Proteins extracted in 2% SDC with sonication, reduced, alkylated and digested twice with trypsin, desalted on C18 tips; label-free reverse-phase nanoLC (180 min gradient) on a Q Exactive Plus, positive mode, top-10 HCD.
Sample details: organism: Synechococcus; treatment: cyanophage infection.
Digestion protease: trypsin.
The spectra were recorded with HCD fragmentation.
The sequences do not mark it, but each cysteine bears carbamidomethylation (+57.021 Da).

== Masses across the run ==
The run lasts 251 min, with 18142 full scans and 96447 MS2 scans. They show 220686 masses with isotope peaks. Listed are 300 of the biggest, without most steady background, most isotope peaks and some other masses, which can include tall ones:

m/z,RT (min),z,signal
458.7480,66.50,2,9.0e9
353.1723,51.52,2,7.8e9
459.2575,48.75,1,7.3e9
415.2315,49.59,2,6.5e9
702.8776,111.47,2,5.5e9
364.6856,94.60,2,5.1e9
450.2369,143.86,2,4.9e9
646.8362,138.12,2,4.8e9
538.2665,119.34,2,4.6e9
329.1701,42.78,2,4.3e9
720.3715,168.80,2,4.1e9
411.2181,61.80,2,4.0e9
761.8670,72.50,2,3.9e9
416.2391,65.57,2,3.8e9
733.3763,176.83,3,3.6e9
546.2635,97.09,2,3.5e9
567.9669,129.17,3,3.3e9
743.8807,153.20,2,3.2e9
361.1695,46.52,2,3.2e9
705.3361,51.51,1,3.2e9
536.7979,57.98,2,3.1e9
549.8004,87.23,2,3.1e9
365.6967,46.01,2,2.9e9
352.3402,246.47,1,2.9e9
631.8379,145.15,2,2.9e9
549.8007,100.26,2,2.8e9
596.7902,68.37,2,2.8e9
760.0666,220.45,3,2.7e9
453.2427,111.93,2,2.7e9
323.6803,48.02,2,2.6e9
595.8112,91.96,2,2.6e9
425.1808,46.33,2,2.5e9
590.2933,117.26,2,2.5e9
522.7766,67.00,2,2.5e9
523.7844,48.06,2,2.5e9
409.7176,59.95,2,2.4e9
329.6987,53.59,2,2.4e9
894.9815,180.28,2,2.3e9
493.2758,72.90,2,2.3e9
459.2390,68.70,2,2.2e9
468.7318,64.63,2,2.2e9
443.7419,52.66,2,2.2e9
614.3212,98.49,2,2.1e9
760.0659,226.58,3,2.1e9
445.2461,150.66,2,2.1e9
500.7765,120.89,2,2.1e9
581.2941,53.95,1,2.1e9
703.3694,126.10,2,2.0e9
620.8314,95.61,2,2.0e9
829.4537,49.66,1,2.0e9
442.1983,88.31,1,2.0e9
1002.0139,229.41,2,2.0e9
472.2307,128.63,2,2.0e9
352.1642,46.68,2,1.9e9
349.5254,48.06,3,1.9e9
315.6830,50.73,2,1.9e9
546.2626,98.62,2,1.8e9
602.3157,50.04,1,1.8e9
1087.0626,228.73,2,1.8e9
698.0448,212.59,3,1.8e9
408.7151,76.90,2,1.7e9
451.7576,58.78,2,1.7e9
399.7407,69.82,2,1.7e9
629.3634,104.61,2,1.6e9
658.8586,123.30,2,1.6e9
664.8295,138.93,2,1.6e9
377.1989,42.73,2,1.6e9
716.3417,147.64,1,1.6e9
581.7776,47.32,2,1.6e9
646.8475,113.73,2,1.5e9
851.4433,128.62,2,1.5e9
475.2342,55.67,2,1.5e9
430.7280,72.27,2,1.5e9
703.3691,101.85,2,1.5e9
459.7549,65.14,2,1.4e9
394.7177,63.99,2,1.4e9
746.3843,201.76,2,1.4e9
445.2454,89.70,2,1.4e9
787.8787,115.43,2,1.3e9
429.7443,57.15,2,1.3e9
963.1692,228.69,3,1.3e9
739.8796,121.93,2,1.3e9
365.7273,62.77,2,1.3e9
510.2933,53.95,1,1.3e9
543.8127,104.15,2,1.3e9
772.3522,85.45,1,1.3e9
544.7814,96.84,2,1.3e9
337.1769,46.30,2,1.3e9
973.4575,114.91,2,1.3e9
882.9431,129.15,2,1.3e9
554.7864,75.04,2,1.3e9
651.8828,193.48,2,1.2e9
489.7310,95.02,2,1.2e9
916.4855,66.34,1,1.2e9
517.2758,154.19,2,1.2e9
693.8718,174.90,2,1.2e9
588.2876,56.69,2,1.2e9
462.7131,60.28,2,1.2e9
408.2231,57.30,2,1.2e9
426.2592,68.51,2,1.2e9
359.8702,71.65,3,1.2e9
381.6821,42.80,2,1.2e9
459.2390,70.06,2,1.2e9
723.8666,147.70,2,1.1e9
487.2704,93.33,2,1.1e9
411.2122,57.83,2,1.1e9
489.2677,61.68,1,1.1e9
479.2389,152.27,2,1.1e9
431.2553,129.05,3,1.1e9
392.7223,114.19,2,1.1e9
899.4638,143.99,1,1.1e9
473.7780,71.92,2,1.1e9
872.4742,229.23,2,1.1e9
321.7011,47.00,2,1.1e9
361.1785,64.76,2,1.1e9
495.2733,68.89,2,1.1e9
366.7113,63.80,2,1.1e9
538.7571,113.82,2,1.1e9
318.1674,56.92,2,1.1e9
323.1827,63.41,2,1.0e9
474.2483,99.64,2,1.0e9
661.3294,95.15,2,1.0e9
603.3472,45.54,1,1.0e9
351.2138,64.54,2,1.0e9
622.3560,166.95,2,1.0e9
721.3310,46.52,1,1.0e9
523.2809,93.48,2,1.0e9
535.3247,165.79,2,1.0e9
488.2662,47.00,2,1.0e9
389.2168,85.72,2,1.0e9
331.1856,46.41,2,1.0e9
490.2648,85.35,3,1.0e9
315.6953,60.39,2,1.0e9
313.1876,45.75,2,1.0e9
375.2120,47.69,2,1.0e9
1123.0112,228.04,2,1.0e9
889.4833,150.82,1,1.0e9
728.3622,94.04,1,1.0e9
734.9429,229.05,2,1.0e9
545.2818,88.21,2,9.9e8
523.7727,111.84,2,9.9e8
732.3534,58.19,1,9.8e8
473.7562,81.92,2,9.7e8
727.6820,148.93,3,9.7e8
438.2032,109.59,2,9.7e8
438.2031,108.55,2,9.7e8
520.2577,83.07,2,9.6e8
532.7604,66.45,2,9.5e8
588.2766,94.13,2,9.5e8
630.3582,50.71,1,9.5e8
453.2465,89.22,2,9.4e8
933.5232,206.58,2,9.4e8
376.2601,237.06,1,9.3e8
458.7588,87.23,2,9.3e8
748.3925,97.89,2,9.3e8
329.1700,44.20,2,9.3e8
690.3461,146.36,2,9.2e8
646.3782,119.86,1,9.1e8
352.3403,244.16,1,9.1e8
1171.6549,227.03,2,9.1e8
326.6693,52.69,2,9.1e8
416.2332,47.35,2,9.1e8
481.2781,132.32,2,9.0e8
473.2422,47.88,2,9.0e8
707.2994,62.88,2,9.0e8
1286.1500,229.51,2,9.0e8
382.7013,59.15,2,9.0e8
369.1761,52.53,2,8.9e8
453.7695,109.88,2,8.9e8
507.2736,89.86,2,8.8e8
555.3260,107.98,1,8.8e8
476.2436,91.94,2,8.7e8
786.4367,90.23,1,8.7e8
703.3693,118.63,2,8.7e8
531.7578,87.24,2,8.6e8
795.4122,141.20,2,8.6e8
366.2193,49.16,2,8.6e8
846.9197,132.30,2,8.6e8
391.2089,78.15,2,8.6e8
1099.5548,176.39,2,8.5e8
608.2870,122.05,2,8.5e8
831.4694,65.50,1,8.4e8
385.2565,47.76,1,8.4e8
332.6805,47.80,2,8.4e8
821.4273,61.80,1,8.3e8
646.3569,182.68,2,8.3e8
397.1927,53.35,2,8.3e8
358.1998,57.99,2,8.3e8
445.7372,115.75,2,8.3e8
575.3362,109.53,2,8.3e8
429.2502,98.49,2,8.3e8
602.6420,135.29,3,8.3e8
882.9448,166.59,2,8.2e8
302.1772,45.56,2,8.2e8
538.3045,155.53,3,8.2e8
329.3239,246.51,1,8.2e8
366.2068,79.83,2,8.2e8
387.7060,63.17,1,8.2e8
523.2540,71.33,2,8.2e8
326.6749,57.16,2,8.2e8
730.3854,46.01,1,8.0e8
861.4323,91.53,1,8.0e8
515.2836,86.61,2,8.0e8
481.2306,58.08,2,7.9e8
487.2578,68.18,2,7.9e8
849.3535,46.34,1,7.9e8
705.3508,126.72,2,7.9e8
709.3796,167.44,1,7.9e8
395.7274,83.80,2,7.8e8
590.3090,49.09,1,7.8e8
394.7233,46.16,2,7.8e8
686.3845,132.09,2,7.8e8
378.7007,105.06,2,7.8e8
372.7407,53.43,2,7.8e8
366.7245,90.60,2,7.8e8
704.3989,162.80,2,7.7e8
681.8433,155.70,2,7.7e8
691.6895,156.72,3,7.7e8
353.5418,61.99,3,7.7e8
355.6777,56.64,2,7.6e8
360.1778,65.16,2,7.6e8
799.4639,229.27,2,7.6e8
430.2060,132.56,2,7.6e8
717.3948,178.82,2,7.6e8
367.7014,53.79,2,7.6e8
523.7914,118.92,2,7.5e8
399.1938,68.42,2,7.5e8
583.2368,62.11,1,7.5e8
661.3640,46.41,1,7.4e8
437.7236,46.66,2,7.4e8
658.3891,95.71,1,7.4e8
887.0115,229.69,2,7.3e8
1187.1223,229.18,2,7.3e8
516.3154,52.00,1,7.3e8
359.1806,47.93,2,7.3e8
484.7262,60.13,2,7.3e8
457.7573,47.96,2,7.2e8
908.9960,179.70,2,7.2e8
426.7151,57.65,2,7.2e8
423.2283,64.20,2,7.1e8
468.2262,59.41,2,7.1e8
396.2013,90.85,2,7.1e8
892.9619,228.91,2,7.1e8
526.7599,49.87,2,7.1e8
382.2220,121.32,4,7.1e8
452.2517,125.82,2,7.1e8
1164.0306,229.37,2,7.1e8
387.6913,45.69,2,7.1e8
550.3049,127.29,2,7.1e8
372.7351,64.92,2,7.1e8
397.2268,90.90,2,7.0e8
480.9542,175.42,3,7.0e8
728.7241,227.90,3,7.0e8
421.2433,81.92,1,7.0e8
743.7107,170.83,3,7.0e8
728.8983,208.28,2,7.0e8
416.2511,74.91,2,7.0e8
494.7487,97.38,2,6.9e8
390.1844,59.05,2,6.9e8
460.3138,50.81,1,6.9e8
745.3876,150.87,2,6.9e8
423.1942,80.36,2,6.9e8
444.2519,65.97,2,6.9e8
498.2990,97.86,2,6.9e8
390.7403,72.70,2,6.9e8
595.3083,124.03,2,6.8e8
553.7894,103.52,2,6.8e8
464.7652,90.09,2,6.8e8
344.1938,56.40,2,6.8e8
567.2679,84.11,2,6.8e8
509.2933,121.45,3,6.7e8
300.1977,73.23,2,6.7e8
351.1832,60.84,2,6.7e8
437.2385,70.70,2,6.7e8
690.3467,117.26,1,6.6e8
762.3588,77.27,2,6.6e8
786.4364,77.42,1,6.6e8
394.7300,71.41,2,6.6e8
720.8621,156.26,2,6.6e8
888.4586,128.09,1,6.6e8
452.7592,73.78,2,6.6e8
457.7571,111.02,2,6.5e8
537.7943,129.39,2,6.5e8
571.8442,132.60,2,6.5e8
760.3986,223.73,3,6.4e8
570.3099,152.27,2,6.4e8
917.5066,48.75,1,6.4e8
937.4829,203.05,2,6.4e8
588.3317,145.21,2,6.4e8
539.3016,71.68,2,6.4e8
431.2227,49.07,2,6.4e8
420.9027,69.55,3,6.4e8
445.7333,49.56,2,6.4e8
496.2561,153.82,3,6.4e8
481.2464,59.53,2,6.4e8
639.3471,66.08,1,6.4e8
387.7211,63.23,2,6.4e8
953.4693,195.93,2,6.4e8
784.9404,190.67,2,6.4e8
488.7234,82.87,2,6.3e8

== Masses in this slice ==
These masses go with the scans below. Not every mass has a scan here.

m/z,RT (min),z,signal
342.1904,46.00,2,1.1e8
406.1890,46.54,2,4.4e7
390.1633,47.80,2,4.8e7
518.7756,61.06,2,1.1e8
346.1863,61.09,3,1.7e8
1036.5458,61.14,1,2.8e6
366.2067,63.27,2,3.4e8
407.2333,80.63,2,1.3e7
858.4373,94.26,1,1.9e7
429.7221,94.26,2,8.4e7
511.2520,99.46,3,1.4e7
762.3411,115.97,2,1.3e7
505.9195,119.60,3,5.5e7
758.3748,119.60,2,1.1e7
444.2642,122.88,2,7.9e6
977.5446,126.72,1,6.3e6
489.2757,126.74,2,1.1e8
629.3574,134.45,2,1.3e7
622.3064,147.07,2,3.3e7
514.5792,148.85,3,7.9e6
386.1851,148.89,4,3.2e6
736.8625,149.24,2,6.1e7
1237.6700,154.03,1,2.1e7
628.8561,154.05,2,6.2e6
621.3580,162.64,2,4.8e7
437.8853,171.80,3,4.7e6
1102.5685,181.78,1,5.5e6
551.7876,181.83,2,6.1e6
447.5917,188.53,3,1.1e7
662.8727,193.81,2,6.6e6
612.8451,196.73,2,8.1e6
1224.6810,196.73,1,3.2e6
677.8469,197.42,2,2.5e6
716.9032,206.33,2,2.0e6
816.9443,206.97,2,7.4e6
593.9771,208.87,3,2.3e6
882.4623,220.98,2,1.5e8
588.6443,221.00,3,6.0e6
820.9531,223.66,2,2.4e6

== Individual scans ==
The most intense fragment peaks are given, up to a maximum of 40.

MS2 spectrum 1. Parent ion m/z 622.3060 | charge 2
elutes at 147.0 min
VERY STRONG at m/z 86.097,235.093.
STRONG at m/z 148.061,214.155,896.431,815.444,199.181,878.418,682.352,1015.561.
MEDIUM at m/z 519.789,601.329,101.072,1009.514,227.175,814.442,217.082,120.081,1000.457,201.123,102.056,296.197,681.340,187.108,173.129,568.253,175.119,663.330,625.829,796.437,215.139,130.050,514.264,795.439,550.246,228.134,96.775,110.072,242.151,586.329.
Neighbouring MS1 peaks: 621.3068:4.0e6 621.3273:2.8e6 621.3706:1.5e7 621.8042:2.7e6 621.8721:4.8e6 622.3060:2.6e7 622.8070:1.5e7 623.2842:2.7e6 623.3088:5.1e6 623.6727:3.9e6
Leading candidate: EGMIHISQLSE - 0.99
Marked peaks: immonium L/I = 86.097; immonium Q = 101.072; a1 = 102.056; immonium H = 110.072; y1-H2O = 130.050; y1 = 148.061; internal-IS-CO = 173.129; internal-IS = 201.123; internal-QL-CO = 214.155; y2-H2O = 217.082; y2 = 235.093; internal-QL = 242.151; b5-H2O = 550.246; b5 = 568.253; b6-H2O = 663.330; b6 = 681.340; b8-H2O = 878.418; b8 = 896.431; b9 = 1009.514

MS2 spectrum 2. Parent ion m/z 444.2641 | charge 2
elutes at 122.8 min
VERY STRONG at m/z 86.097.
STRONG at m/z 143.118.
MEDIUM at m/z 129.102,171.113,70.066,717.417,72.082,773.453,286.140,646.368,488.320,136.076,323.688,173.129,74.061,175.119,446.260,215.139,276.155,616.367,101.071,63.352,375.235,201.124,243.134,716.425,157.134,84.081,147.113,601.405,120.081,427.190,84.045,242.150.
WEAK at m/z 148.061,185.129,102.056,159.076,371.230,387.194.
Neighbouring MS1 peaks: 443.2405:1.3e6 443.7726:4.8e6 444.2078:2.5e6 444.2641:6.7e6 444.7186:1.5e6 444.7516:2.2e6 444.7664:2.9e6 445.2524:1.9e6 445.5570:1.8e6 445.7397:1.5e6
Leading candidate: GITGLGLKE - 0.99
Marked peaks: immonium T = 74.061; immonium E-H2O = 84.045; immonium K-NH3 = 84.081; immonium L/I = 86.097; immonium E = 102.056; a2 = 143.118; y1 = 148.061; internal-TG = 159.076; b2 = 171.113; internal-IT = 215.139; y2 = 276.155; y3-H2O = 371.230; y4 = 446.260; y6 = 616.367; y7 = 717.417

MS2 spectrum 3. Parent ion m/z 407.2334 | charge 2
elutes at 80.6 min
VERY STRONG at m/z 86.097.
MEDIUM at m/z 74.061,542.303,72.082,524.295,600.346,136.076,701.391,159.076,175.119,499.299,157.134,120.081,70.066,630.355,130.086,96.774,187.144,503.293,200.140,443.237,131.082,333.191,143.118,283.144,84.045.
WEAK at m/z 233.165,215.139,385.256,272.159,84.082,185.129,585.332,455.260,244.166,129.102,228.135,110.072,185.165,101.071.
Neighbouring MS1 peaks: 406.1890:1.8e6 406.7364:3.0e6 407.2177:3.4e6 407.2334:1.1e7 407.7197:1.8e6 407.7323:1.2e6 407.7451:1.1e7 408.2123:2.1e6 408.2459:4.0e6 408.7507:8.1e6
Leading candidate: not identified

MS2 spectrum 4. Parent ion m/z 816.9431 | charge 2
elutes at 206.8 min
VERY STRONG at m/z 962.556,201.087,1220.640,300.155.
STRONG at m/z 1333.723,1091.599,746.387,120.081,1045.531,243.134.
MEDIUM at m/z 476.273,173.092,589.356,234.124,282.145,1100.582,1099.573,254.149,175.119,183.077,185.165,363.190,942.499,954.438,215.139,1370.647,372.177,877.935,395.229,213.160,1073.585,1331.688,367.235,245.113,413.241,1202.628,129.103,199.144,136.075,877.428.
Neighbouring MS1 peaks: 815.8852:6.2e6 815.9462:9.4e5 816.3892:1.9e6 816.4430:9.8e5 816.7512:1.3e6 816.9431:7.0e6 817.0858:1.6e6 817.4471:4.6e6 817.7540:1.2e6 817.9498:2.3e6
Leading candidate: EAVLEEPYILLTDK - 0.99
Marked peaks: y1-H2O = 129.103; immonium Y = 136.075; a2 = 173.092; b2-H2O = 183.077; internal-VL-CO = 185.165; b2 = 201.087; internal-VL = 213.160; internal-LT = 215.139; internal-LE = 243.134; y2-NH3 = 245.113; b3-H2O = 282.145; b3 = 300.155; y3 = 363.190; internal-LEE = 372.177; b4-H2O = 395.229; b4 = 413.241; y4 = 476.273; y5 = 589.356; y8 = 962.556; y9-H2O = 1073.585; y9 = 1091.599; y10-H2O = 1202.628; y10 = 1220.640; y11 = 1333.723

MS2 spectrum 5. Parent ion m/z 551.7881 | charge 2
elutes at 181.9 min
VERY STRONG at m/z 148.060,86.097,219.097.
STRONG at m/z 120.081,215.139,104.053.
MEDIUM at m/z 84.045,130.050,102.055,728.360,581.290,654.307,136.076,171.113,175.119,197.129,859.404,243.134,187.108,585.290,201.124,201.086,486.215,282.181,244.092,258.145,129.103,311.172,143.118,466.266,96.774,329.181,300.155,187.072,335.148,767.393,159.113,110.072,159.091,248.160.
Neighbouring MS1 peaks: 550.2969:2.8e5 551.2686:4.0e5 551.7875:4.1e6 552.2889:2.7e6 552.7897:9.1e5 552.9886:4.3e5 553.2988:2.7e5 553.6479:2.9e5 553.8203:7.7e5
Leading candidate: ADGLEVLSVAE - 0.99
Marked peaks: immonium E-H2O = 84.045; immonium L/I = 86.097; immonium E = 102.055; y1-H2O = 130.050; internal-GL-CO = 143.118; y1 = 148.060; internal-SV-CO = 159.113; internal-GL = 171.113; b2 = 187.072; internal-SV = 187.108; y2-H2O = 201.086; internal-LS = 201.124; internal-LE-CO = 215.139; y2 = 219.097; internal-LE = 243.134; b3 = 244.092; internal-SVA = 258.145; y3-H2O = 300.155; b5 = 486.215; b6 = 585.290; b8-H2O = 767.393

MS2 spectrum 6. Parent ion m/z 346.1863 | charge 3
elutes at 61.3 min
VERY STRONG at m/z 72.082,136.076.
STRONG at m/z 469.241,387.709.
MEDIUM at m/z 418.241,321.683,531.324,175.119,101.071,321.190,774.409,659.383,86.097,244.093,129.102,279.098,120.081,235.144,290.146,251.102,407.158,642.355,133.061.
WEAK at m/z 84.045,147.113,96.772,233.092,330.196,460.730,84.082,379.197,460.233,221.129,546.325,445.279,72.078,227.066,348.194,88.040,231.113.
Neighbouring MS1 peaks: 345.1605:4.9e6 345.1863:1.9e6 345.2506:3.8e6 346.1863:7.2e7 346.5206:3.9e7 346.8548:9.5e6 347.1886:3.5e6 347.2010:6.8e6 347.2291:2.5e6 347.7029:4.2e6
Leading candidate: VYDQIKDR - 0.99
Marked peaks: immonium V = 72.082; immonium Q-NH3 = 84.045; immonium K-NH3 = 84.082; immonium L/I = 86.097; immonium D = 88.040; immonium Q = 101.071; immonium Y = 136.076; y1 = 175.119; a2 = 235.144; internal-DQ = 244.093; internal-YD-CO = 251.102; internal-YD = 279.098; y2 = 290.146; y5-H2O 2+ = 321.190; y5-NH3 2+ = 321.683; y5 2+ = 330.196; y6-NH3 2+ = 379.197; y6 2+ = 387.709; internal-YDQ = 407.158; y3 = 418.241; y7-H2O 2+ = 460.233; y7-NH3 2+ = 460.730; y7 2+ = 469.241; y4 = 531.324; y5-NH3 = 642.355; y5 = 659.383; y6 = 774.409

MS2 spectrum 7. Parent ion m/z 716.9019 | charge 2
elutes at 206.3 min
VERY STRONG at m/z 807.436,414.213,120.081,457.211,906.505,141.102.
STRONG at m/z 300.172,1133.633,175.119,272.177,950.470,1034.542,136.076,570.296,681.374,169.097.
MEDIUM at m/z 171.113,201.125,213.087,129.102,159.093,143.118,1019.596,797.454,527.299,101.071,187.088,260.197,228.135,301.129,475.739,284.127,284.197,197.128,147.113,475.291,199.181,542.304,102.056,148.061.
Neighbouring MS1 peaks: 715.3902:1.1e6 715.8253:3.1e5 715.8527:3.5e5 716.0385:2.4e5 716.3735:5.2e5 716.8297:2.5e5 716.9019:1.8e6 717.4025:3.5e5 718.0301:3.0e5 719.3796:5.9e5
Leading candidate: LWNLVGFQTNLK - 0.99
Marked peaks: immonium Q = 101.071; immonium F = 120.081; y1-H2O = 129.102; y1 = 147.113; immonium W = 159.093; internal-NL = 228.135; y2 = 260.197; a2 = 272.177; b2 = 300.172; internal-WN = 301.129; b3 = 414.213; y4 = 475.291; b4 = 527.299; y7 = 807.436; y8 = 906.505; y9 = 1019.596; y10 = 1133.633

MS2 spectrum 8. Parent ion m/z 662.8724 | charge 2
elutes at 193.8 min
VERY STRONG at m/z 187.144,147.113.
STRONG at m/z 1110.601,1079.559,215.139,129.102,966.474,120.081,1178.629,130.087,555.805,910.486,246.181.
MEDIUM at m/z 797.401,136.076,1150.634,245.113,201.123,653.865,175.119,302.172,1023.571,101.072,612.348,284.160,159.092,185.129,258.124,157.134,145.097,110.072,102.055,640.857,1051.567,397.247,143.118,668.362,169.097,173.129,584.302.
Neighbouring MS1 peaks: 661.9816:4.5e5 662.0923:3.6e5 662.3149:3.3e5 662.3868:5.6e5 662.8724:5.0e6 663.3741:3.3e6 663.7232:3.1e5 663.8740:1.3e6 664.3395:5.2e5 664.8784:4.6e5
Leading candidate: TLSLLEASELVK plus a sodium ion in place of a proton (+21.982 Da), site not determined - 0.90
Marked peaks: immonium E = 102.055; y1-H2O = 129.102; y1-NH3 = 130.087; y1 = 147.113; internal-LS-CO = 173.129; a2 = 187.144; internal-LS = 201.123; b2 = 215.139; y2 = 246.181; b3-H2O = 284.160; b3 = 302.172; b4-H2O = 397.247; y10 2+ = 555.805; y11 2+ = 612.348; p-H2O 2+ = 653.865; y6 = 668.362; y7 = 797.401; y8 = 910.486; b9 = 966.474; y9 = 1023.571; a10 = 1051.567; b10 = 1079.559; y10 = 1110.601; a11 = 1150.634; b11 = 1178.629

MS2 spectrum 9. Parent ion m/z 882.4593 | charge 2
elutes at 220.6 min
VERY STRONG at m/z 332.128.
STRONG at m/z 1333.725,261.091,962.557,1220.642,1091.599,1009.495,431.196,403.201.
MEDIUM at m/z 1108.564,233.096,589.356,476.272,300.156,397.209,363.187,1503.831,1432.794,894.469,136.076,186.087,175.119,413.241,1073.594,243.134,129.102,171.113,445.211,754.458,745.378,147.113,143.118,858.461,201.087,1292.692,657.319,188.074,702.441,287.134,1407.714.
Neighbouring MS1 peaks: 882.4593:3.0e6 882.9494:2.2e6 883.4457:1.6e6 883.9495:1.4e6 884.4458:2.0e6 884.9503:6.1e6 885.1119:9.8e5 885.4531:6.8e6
Against scan 4, this peptide measures about 131.03 Da heavier. The peaks in common include scan 4's y3, y4, y5, y8, y9, y10 and y11. Moved by the same mass: that scan's b2 to 332.128 (b3 here), b3 to 431.196 (b4 here).
Leading candidate: MEAVLEEPYILLTDK - 0.99
Marked peaks: y1-H2O = 129.102; immonium Y = 136.076; internal-AV-CO = 143.118; y1 = 147.113; internal-AV = 171.113; internal-EA = 201.087; a2 = 233.096; internal-LE = 243.134; b2 = 261.091; internal-EAV = 300.156; b3 = 332.128; y3 = 363.187; a4 = 403.201; internal-EAVL = 413.241; b4 = 431.196; y4 = 476.272; y5 = 589.356; y6 = 702.441; y8 = 962.557; y9-H2O = 1073.594; y9 = 1091.599; y10 = 1220.642; y11 = 1333.725; y12 = 1432.794; y13 = 1503.831

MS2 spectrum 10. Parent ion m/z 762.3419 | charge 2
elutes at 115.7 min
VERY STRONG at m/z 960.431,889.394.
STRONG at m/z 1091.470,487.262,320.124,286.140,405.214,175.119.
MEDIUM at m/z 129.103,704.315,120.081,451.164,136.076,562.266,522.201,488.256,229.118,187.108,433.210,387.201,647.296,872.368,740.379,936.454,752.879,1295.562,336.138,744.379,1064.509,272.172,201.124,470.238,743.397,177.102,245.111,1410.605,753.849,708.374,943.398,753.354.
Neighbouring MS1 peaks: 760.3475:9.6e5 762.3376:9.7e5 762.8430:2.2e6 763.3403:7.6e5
Leading candidate: IDGFMAQGGCPNTR - 0.99
Marked peaks: immonium F = 120.081; y1 = 175.119; a2 = 201.124; b2 = 229.118; b3 = 286.140; internal-DGF = 320.124; internal-GFM = 336.138; a4 = 405.214; b4 = 433.210; internal-DGFM = 451.164; y4-NH3 = 470.238; y4 = 487.262; y5 = 647.296; y6 = 704.315; y8-NH3 = 872.368; y8 = 889.394; y9-NH3 = 943.398; y9 = 960.431; y10 = 1091.470; y12 = 1295.562

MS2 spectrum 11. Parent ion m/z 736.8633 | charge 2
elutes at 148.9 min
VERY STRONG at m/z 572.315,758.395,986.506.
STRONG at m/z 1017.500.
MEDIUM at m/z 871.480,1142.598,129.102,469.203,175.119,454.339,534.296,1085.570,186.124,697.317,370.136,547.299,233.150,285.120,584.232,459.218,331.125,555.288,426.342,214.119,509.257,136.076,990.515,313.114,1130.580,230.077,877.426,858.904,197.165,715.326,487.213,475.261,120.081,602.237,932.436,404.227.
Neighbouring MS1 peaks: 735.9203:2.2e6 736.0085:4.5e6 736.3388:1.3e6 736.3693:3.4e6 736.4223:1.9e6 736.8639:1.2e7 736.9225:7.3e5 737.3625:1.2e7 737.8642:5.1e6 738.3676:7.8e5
Leading candidate: GDGTGVDIWPATQR - 0.99
Marked peaks: y1 = 175.119; b3 = 230.077; b4-H2O = 313.114; b4 = 331.125; b5-H2O = 370.136; y3 = 404.227; a6 = 459.218; b6-H2O = 469.203; y4 = 475.261; b6 = 487.213; y5-NH3 = 555.288; y5 = 572.315; b7-H2O = 584.232; b7 = 602.237; b8-H2O = 697.317; b8 = 715.326; y6 = 758.395; y7 = 871.480; y8 = 986.506; y9 = 1085.570; y10 = 1142.598

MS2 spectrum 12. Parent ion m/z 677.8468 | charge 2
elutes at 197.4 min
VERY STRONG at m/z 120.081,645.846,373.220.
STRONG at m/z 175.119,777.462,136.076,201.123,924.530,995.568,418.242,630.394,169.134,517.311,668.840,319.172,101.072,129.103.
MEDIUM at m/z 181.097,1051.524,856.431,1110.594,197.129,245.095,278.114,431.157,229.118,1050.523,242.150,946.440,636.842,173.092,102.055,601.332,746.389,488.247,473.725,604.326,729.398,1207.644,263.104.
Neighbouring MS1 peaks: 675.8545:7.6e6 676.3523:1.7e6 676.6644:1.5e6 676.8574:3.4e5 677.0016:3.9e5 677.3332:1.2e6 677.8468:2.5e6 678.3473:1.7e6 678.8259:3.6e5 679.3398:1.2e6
Leading candidate: M(ox)PDAFFLVVGSR - 0.99
Marked peaks: immonium F = 120.081; y1 = 175.119; b2-CH4SO = 181.097; b2 = 245.095; y3 = 319.172; y4 = 418.242; b4 = 431.157; y5 = 517.311; y11 2+ = 604.326; y6 = 630.394; p-CH4SO 2+ = 645.846; p-H2O 2+ = 668.840; y7 = 777.462; y8 = 924.530; y9 = 995.568; y10 = 1110.594; y11 = 1207.644

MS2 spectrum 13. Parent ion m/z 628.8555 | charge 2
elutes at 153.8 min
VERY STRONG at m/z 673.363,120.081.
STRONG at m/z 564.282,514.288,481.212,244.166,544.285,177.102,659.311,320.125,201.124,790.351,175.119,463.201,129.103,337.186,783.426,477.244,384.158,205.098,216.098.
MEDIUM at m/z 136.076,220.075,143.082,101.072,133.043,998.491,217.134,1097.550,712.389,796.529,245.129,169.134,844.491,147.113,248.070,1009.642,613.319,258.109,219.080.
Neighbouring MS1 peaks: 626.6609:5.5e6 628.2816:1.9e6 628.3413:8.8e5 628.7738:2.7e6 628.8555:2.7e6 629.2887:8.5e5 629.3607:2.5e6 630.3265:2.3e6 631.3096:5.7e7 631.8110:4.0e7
Leading candidate: CSGGVLVQVLPK - 0.90
Marked peaks: immonium Q = 101.072; y1-H2O = 129.103; a1 = 133.043; y1 = 147.113; a2 = 220.075; y2 = 244.166; b2 = 248.070; y7 = 796.529; y10 = 1009.642

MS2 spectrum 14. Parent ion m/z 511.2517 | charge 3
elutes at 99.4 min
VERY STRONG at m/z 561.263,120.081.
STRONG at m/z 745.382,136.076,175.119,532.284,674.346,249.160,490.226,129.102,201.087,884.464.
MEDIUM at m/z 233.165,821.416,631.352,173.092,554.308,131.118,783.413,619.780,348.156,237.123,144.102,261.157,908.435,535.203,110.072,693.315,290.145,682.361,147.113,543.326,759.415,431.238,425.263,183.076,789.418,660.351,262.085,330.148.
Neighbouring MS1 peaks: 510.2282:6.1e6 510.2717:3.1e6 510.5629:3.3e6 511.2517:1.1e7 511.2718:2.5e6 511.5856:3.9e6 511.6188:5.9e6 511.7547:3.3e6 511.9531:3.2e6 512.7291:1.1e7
Leading candidate: LCNM(ox)ITTQELHR - 0.99
Marked peaks: immonium H = 110.072; y1 = 175.119; y3 = 425.263; b4 = 535.203; y4 = 554.308; y5 = 682.361; y6 = 783.413; y7 = 884.464

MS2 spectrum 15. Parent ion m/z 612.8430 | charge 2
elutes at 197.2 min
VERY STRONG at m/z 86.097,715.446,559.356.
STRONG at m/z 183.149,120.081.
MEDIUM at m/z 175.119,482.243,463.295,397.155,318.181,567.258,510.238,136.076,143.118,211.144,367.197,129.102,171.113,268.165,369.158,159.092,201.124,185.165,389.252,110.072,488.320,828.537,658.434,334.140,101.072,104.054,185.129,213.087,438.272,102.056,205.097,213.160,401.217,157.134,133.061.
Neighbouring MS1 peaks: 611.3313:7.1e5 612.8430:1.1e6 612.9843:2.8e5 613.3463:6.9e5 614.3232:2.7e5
Leading candidate: (pyro)-QGMPIGVAVTLR - 0.99
Marked peaks: immonium L/I = 86.097; immonium Q = 101.072; immonium M = 104.054; internal-IG-CO = 143.118; internal-IG = 171.113; y1 = 175.119; internal-PI-CO = 183.149; internal-VT = 201.124; internal-PI = 211.144; internal-PIG = 268.165; a4 = 369.158; y3 = 389.252; b4 = 397.155; internal-PIGVA = 438.272; y9 2+ = 463.295; a5 = 482.243; y4 = 488.320; b5 = 510.238; y5 = 559.356; b6 = 567.258; y7 = 715.446; y8 = 828.537

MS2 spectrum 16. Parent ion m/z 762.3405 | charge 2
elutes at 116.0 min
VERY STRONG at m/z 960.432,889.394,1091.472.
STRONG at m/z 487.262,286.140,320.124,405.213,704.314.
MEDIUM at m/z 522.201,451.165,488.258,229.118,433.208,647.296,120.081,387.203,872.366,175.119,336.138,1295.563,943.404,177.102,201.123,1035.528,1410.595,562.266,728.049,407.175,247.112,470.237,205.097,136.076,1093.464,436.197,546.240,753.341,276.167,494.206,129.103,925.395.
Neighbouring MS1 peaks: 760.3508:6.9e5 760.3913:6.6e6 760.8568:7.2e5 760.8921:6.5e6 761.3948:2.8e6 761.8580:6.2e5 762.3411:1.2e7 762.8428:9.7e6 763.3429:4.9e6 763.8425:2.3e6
The same precursor as scan 10 and at about the same time. The peaks in common include that scan's y1, y4, y5, y6, y8, y9, y10 and y12.
Leading candidate: IDGFMAQGGCPNTR - 0.99
Marked peaks: immonium F = 120.081; y1 = 175.119; internal-GF-CO = 177.102; a2 = 201.123; internal-GF = 205.097; b2 = 229.118; y2 = 276.167; b3 = 286.140; internal-DGF = 320.124; internal-GFM = 336.138; a4 = 405.213; internal-GFMA = 407.175; b4 = 433.208; y8-H2O 2+ = 436.197; internal-DGFM = 451.165; y4-NH3 = 470.237; y4 = 487.262; y10 2+ = 546.240; y5 = 647.296; y6 = 704.314; p-H2O 2+ = 753.341; y8-NH3 = 872.366; y8 = 889.394; y9-NH3 = 943.404; y9 = 960.432; y10 = 1091.472; y12 = 1295.563; y13 = 1410.595

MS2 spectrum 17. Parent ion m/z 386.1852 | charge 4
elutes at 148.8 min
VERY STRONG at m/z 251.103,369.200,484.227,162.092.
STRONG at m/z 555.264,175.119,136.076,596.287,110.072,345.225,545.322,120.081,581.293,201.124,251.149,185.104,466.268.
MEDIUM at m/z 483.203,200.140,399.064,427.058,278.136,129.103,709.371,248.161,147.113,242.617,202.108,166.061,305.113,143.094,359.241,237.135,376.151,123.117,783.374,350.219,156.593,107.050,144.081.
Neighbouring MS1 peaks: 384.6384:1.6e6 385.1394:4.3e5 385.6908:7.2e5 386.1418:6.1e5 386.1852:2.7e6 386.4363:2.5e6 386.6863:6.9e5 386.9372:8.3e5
Leading candidate: DYIHVMDLADGHR - 0.99
Marked peaks: immonium H = 110.072; immonium Y = 136.076; y2 2+ = 156.593; y1 = 175.119; y3 2+ = 185.104; internal-HV = 237.135; y4 2+ = 242.617; a2 = 251.103; internal-IH = 251.149; y5 2+ = 278.136; internal-IHV = 350.219; y3 = 369.200; internal-HVMD = 483.203; y4 = 484.227; y5 = 555.264; y7 = 783.374

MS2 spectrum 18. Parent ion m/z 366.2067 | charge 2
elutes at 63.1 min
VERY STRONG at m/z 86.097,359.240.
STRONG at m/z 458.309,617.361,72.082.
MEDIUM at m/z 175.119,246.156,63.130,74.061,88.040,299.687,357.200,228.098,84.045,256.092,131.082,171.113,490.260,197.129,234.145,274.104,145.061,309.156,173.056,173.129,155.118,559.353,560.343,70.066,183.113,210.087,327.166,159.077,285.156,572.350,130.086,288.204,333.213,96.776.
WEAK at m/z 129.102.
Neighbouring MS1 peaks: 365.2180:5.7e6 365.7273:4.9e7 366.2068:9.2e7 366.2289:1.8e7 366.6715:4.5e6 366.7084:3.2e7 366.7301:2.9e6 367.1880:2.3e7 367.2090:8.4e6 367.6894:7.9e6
Leading candidate: DGTVLAR - 0.45; alternatively DGTVIAR - 0.45
These differ only by I and L, which have the same mass.
Marked peaks for the leading candidate: immonium V = 72.082; immonium T = 74.061; immonium L/I = 86.097; a1 = 88.040; internal-GT-CO = 131.082; a2 = 145.061; internal-GT = 159.077; b2 = 173.056; y1 = 175.119; y2 = 246.156; b3-H2O = 256.092; b3 = 274.104; y6-H2O 2+ = 299.687; p-H2O 2+ = 357.200; y3 = 359.240; y4 = 458.309; y5 = 559.353

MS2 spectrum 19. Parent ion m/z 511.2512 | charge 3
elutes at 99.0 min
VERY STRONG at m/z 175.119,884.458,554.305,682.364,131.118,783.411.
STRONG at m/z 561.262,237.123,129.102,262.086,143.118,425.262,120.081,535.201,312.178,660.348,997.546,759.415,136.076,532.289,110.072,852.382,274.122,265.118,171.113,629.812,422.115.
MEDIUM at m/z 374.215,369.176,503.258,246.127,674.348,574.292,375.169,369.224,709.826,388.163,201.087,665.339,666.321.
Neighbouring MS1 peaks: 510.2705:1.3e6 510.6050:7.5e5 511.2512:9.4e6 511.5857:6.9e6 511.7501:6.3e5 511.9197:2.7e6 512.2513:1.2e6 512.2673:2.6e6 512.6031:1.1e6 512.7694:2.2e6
Same precursor as scan 14 and at about the same time. The peaks in common include that scan's b4, y1, y3, y4, y5, y6 and y7.
Leading candidate: LCNM(ox)ITTQELHR - 0.99
Marked peaks: immonium H = 110.072; y1 = 175.119; a2 = 246.127; internal-NM(ox) = 262.086; b2 = 274.122; y2 = 312.178; internal-NM(ox)I = 375.169; b3 = 388.163; internal-CNM(ox) = 422.115; y3 = 425.262; b4 = 535.201; y4 = 554.305; y10 2+ = 629.812; y5-NH3 = 665.339; y5 = 682.364; y11 2+ = 709.826; y6 = 783.411; y7 = 884.458; y8 = 997.546

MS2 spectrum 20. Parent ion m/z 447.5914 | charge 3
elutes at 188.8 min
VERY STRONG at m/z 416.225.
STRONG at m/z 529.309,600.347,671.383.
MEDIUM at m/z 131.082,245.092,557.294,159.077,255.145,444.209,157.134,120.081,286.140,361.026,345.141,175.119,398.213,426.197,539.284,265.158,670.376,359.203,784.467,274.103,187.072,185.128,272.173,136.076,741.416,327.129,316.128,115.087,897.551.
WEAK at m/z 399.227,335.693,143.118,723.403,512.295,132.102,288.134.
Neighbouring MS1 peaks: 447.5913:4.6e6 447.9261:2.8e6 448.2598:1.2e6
Leading candidate: ASDAVLLAAIGDPK - 0.90
Marked peaks: a2 = 131.082; b2 = 159.077; b3 = 274.103; internal-DAV = 286.140; b4-H2O = 327.129; b4 = 345.141; internal-DAVL = 399.227; b5-H2O = 426.197; b5 = 444.209; b6-H2O = 539.284; b6 = 557.294; b7 = 670.376; b8-H2O = 723.403; b8 = 741.416; y9 = 897.551

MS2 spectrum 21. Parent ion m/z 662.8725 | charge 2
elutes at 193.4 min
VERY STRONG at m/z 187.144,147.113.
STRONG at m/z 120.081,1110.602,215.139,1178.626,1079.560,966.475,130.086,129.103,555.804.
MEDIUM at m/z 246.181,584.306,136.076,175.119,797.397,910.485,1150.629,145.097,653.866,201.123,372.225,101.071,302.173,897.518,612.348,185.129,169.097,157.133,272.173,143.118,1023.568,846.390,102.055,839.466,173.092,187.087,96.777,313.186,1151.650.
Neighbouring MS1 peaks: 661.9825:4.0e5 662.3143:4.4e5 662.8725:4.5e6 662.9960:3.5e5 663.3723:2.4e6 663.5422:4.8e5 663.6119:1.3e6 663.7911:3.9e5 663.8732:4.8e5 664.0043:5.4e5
Same precursor as scan 8 and at about the same time. Recurring here: scan 8's y1, y2, y7, y8, y9, y10, y10 2+ and y11 2+.
Leading candidate: TLSLLEASELVK + a sodium ion in place of a proton (+21.982 Da) (site open) - 0.90
Marked peaks: immonium E = 102.055; y1-H2O = 129.103; y1-NH3 = 130.086; y1 = 147.113; a2 = 187.144; internal-LS = 201.123; b2 = 215.139; y2 = 246.181; b3 = 302.173; y10 2+ = 555.804; y11 2+ = 612.348; p-H2O 2+ = 653.866; y7 = 797.397; y8 = 910.485; b9 = 966.475; y9 = 1023.568; b10 = 1079.560; y10 = 1110.602; a11 = 1150.629; b11 = 1178.626

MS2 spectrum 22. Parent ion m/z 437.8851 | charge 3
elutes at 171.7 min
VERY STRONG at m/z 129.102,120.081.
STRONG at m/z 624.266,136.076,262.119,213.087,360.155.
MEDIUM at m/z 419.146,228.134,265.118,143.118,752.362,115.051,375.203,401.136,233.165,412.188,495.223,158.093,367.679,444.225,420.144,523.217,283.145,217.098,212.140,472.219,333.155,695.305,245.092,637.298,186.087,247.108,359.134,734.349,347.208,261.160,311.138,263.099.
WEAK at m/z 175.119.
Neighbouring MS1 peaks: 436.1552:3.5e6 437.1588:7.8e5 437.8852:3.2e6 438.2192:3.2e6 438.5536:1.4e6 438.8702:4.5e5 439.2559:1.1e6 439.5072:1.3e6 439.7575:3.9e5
Leading candidate: GGLFNAPDVYMK - 0.40
Marked peaks: b2 = 115.051; immonium F = 120.081; y1-H2O = 129.102; immonium Y = 136.076; b3 = 228.134; internal-FNA = 333.155; a4 = 347.208; y6-H2O 2+ = 367.679; b4 = 375.203; b5-NH3 = 472.219; y5-H2O = 637.298; y6-H2O = 734.349; y6 = 752.362

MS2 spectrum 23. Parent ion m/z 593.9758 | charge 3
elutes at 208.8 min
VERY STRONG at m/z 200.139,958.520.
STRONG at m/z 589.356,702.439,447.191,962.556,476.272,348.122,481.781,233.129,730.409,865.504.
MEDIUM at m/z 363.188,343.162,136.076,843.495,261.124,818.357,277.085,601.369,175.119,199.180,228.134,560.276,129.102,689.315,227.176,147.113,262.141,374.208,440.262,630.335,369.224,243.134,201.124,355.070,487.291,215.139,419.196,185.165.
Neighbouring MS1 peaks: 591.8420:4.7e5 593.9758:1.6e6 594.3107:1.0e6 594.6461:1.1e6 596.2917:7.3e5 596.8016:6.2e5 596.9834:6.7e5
Against scan 9, this peptide measures about 16.00 Da heavier. Shared peaks include scan 9's y1, y3, y4, y5, y6 and y8. Moved by the same mass: that scan's b2 to 277.085, b3 to 348.122, b4 to 447.191.
Leading candidate: M(ox)EAVLEEPYILLTDK - 0.99
Marked peaks: y1-H2O = 129.102; immonium Y = 136.076; y1 = 147.113; internal-IL-CO = 199.180; internal-LT = 215.139; internal-IL = 227.176; internal-PY-CO = 233.129; internal-LE = 243.134; internal-PY = 261.124; y2 = 262.141; b2 = 277.085; b3 = 348.122; y3 = 363.188; internal-PYI = 374.208; a4 = 419.196; b4 = 447.191; y4 = 476.272; y8 2+ = 481.781; internal-PYIL = 487.291; b5 = 560.276; y5 = 589.356; b6 = 689.315; y6 = 702.439; b7 = 818.357; y7 = 865.504; y8 = 962.556

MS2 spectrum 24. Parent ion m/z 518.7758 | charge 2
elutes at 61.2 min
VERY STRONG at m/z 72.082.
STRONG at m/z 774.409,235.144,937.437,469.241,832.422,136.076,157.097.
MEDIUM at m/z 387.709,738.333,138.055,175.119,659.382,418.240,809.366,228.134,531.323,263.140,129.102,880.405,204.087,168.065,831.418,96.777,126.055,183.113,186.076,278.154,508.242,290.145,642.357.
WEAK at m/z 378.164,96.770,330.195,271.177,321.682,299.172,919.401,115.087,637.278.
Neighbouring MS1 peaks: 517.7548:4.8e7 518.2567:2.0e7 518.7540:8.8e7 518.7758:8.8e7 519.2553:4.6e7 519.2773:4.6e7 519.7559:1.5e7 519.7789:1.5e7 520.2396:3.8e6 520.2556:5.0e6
Same neutral mass as scan 6, in a different charge state and at about the same time. The peaks in common include scan 6's y2, y3, y4, y5, y5 2+, y6, y6 2+ and y7 2+.
Leading candidate: VYDQIKDR - 0.99
Marked peaks: immonium V = 72.082; immonium Y = 136.076; y1 = 175.119; a2 = 235.144; b2 = 263.140; y2 = 290.145; y5-NH3 2+ = 321.682; y5 2+ = 330.195; b3 = 378.164; y6 2+ = 387.709; y3 = 418.240; y7 2+ = 469.241; y4 = 531.323; y5-NH3 = 642.357; y5 = 659.382; y6 = 774.409
Apparently also in the isolation window: VGAATETEMK (2+, m/z 518.75): b2 = 157.097; b3 = 228.134; y2 = 278.154; b4 = 299.172; y4 = 508.242; y6 = 738.333; y7 = 809.366; y8 = 880.405

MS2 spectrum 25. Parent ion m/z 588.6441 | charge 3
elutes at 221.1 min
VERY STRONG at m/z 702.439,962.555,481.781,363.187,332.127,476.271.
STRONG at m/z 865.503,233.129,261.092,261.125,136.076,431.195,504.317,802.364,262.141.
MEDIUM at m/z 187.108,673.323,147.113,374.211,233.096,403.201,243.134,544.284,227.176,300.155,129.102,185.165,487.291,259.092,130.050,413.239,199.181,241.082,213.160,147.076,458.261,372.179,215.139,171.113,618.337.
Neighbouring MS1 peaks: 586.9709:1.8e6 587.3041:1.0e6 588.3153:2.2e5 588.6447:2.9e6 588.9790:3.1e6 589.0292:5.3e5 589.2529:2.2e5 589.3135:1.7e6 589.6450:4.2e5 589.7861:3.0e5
The same neutral mass as scan 9, in a different charge state. Shared peaks include that scan's b2, b3, b4, y1, y3, y4, y6 and y8.
Leading candidate: MEAVLEEPYILLTDK - 0.99
Marked peaks: y1-H2O = 129.102; immonium Y = 136.076; y1 = 147.113; internal-AV = 171.113; internal-VL-CO = 185.165; internal-IL-CO = 199.181; internal-VL = 213.160; internal-LT = 215.139; internal-IL = 227.176; a2 = 233.096; internal-PY-CO = 233.129; internal-EE-H2O = 241.082; internal-LE = 243.134; internal-EE = 259.092; b2 = 261.092; internal-PY = 261.125; y2 = 262.141; internal-EAV = 300.155; b3 = 332.127; y3 = 363.187; internal-LEE = 372.179; internal-PYI = 374.211; a4 = 403.201; internal-EAVL = 413.239; b4 = 431.195; y4-H2O = 458.261; y4 = 476.271; y8 2+ = 481.781; internal-PYIL = 487.291; b5 = 544.284; b6 = 673.323; y6 = 702.439; b7 = 802.364; y7 = 865.503; y8 = 962.555

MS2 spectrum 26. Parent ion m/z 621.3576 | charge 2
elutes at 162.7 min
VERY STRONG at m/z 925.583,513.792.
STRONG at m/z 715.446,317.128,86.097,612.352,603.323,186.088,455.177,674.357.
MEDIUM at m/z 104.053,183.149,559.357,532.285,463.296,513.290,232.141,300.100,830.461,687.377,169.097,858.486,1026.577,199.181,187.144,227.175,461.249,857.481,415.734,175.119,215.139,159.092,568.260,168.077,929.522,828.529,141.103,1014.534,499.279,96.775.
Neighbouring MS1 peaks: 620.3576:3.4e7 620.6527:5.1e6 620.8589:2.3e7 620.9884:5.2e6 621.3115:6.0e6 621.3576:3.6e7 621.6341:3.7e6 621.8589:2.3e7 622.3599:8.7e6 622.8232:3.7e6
Relative to scan 15, the neutral mass is about 17.03 Da heavier. Shared peaks include that scan's y1, y5, y7, y8 and y9 2+.
Leading candidate: QGMPIGVAVTLR - 0.99
Marked peaks: immonium L/I = 86.097; immonium M = 104.053; b2-H2O = 168.077; y1 = 175.119; b2 = 186.088; internal-TL-CO = 187.144; internal-TL = 215.139; b3-NH3 = 300.100; b3 = 317.128; y9 2+ = 463.296; y5 = 559.357; p-H2O 2+ = 612.352; y7 = 715.446; y8 = 828.529; y9 = 925.583

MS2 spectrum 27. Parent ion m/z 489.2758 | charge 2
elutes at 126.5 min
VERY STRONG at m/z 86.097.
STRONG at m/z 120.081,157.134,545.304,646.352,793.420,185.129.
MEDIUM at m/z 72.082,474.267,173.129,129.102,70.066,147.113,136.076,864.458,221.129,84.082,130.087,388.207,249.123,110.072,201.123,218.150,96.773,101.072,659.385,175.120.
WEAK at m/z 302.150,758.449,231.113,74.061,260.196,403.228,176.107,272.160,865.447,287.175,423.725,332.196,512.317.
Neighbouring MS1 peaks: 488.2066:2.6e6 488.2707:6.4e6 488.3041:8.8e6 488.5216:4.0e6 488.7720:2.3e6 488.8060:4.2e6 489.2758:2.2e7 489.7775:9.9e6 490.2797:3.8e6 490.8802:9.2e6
Leading candidate: LAFTAAVRE - 0.99
Marked peaks: immonium V = 72.082; immonium T = 74.061; immonium L/I = 86.097; immonium F = 120.081; a2 = 157.134; b2 = 185.129; internal-FT-CO = 221.129; internal-FT-H2O = 231.113; internal-FT = 249.123; b3 = 332.196; y7-H2O 2+ = 388.207; y3 = 403.228; y8-H2O 2+ = 423.725; y4 = 474.267; y5 = 545.304; y6 = 646.352; y7 = 793.420; y8 = 864.458

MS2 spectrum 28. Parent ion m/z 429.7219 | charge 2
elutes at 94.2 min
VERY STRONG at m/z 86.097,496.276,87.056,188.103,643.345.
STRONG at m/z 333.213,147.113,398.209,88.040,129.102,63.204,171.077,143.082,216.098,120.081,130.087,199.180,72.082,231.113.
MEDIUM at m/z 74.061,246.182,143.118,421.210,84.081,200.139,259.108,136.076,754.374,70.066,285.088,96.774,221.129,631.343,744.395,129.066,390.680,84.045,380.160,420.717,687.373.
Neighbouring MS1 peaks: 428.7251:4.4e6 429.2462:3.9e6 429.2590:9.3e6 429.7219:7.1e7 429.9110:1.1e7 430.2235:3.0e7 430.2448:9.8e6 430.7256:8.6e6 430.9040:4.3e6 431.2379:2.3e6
Leading candidate: NTFYSVK - 0.99
Marked peaks: immonium V = 72.082; immonium T = 74.061; immonium K-NH3 = 84.081; a1 = 87.056; immonium F = 120.081; y1-H2O = 129.102; y1-NH3 = 130.087; immonium Y = 136.076; y1 = 147.113; a2 = 188.103; b2 = 216.098; y2 = 246.182; y3 = 333.213; p-H2O 2+ = 420.717; p-NH3 2+ = 421.210; y4 = 496.276; y5 = 643.345; y6 = 744.395

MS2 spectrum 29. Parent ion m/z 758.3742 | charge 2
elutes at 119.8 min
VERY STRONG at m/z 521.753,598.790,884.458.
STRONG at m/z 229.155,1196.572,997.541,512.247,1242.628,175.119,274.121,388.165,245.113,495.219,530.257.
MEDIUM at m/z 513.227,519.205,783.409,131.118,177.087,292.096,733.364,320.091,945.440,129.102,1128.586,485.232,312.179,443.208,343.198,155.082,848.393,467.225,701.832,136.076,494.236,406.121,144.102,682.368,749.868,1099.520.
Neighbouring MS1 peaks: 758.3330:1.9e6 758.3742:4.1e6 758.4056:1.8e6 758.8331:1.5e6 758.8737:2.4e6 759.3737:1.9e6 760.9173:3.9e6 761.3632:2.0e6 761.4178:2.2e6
Relative to scan 19, this peptide measures about 16.00 Da lighter. Recurring here: scan 19's b2, b3, y1, y2, y5, y6, y7 and y8. Moved by the same mass, divided by the ion's charge: scan 19's b4 to 519.205, y11 2+ to 701.832.
Leading candidate: LCNMITTQELHR - 0.99
Marked peaks: y1 = 175.119; b2 = 274.121; y2 = 312.179; b3 = 388.165; internal-CNM = 406.121; b4 = 519.205; y5 = 682.368; y11 2+ = 701.832; p-NH3 2+ = 749.868; y6 = 783.409; y7 = 884.458; y8 = 997.541; y9 = 1128.586; y10 = 1242.628

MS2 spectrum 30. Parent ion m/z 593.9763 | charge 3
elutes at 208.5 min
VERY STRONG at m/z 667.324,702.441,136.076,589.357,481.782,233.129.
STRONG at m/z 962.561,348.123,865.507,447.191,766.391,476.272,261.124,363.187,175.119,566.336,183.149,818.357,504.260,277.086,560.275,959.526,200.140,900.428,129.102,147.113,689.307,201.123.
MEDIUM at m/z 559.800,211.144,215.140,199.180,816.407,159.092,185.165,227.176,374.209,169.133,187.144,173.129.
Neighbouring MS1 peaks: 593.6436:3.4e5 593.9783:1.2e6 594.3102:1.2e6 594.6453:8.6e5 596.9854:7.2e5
Same precursor as scan 23 and at about the same time. Shared peaks include that scan's y1, y3, y4, y5, y6, y7, y8 and y8 2+.
Leading candidate: M(ox)EAVLEEPYILLTDK - 0.99
Marked peaks: y1-H2O = 129.102; immonium Y = 136.076; y1 = 147.113; internal-LT-CO = 187.144; internal-IL-CO = 199.180; internal-LT = 215.140; internal-IL = 227.176; internal-PY-CO = 233.129; internal-PY = 261.124; b2 = 277.086; b3 = 348.123; y3 = 363.187; internal-PYI = 374.209; b4 = 447.191; y4 = 476.272; y8 2+ = 481.782; b5 = 560.275; y5 = 589.357; y6 = 702.441; b7 = 818.357; y7 = 865.507; y8 = 962.561

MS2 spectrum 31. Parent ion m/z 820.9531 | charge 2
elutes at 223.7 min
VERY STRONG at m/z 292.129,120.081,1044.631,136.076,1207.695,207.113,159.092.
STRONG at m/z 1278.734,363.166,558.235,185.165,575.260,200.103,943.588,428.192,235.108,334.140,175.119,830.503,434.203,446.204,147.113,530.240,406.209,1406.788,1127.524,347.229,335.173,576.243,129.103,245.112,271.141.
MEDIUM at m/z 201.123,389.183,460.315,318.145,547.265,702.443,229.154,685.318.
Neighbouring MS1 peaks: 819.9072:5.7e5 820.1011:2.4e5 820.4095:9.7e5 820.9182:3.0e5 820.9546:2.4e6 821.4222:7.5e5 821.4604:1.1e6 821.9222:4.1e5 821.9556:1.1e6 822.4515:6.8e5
Leading candidate: AYGAAYTLQELLTVK - 0.99
Marked peaks: y1-H2O = 129.103; immonium Y = 136.076; y1 = 147.113; internal-GAA = 200.103; internal-TV = 201.123; a2 = 207.113; y2-NH3 = 229.154; b2 = 235.108; b3 = 292.129; a4 = 335.173; y3 = 347.229; b4 = 363.166; a5 = 406.209; b5 = 434.203; y4 = 460.315; y6 = 702.443; y7 = 830.503; y8 = 943.588; y9 = 1044.631; y10 = 1207.695; y11 = 1278.734; y13 = 1406.788

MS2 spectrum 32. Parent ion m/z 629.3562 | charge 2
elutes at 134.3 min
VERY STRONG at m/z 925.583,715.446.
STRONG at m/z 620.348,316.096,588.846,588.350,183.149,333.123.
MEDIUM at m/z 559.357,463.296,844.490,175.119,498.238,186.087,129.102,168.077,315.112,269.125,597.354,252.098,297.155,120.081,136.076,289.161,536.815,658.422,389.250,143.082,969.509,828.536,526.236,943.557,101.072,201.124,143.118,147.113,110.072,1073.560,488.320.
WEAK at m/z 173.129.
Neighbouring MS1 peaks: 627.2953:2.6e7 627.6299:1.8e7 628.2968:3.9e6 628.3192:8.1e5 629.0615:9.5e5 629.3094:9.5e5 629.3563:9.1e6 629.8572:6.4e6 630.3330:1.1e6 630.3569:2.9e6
Relative to scan 26, this peptide measures about 16.00 Da heavier. The peaks in common include scan 26's b2, y1, y5, y7, y8, y9 and y9 2+. Shifted by that mass: that scan's b3 to 333.123.
Leading candidate: QGM(ox)PIGVAVTLR - 0.99
Marked peaks: a1 = 101.072; b2-H2O = 168.077; internal-VT-CO = 173.129; y1 = 175.119; b2 = 186.087; internal-VT = 201.124; b3-CH4SO = 269.125; b3-H2O = 315.112; b3-NH3 = 316.096; b3 = 333.123; y3 = 389.250; y9 2+ = 463.296; y4 = 488.320; b5-NH3 = 526.236; y10 2+ = 536.815; y5 = 559.357; p-CH4SO 2+ = 597.354; p-H2O 2+ = 620.348; y6 = 658.422; y7 = 715.446; y8 = 828.536; y9 = 925.583

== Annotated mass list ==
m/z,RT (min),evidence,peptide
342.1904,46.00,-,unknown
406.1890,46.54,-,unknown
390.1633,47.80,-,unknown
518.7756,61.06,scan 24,VYDQIKDR
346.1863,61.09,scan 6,VYDQIKDR
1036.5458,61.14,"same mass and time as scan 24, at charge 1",VYDQIKDR
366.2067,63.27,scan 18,DGTVLAR (I or L uncertain)
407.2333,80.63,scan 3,unknown
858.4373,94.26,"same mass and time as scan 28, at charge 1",NTFYSVK
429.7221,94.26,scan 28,NTFYSVK
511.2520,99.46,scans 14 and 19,LCNM(ox)ITTQELHR
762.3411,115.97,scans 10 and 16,IDGFMAQGGCPNTR
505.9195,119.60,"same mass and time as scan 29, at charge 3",LCNMITTQELHR
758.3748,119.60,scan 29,LCNMITTQELHR
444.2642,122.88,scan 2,GITGLGLKE
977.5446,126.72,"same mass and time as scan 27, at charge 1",LAFTAAVRE
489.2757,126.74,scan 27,LAFTAAVRE
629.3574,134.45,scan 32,QGM(ox)PIGVAVTLR
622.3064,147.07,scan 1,EGMIHISQLSE
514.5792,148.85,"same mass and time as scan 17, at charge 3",DYIHVMDLADGHR
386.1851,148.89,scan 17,DYIHVMDLADGHR
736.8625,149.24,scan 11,GDGTGVDIWPATQR
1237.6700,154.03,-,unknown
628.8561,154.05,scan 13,CSGGVLVQVLPK
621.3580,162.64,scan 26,QGMPIGVAVTLR
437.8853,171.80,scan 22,GGLFNAPDVYMK (only a guess)
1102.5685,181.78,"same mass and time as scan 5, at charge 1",ADGLEVLSVAE
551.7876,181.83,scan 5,ADGLEVLSVAE
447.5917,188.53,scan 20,ASDAVLLAAIGDPK
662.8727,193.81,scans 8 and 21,"TLSLLEASELVK and a sodium ion in place of a proton (+21.982 Da), position not fixed by the fragments"
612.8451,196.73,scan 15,(pyro)-QGMPIGVAVTLR
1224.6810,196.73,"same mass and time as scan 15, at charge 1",(pyro)-QGMPIGVAVTLR
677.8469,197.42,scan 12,M(ox)PDAFFLVVGSR
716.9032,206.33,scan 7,LWNLVGFQTNLK
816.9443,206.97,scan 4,EAVLEEPYILLTDK
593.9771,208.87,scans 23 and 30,M(ox)EAVLEEPYILLTDK
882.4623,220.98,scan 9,MEAVLEEPYILLTDK
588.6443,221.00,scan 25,MEAVLEEPYILLTDK
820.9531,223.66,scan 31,AYGAAYTLQELLTVK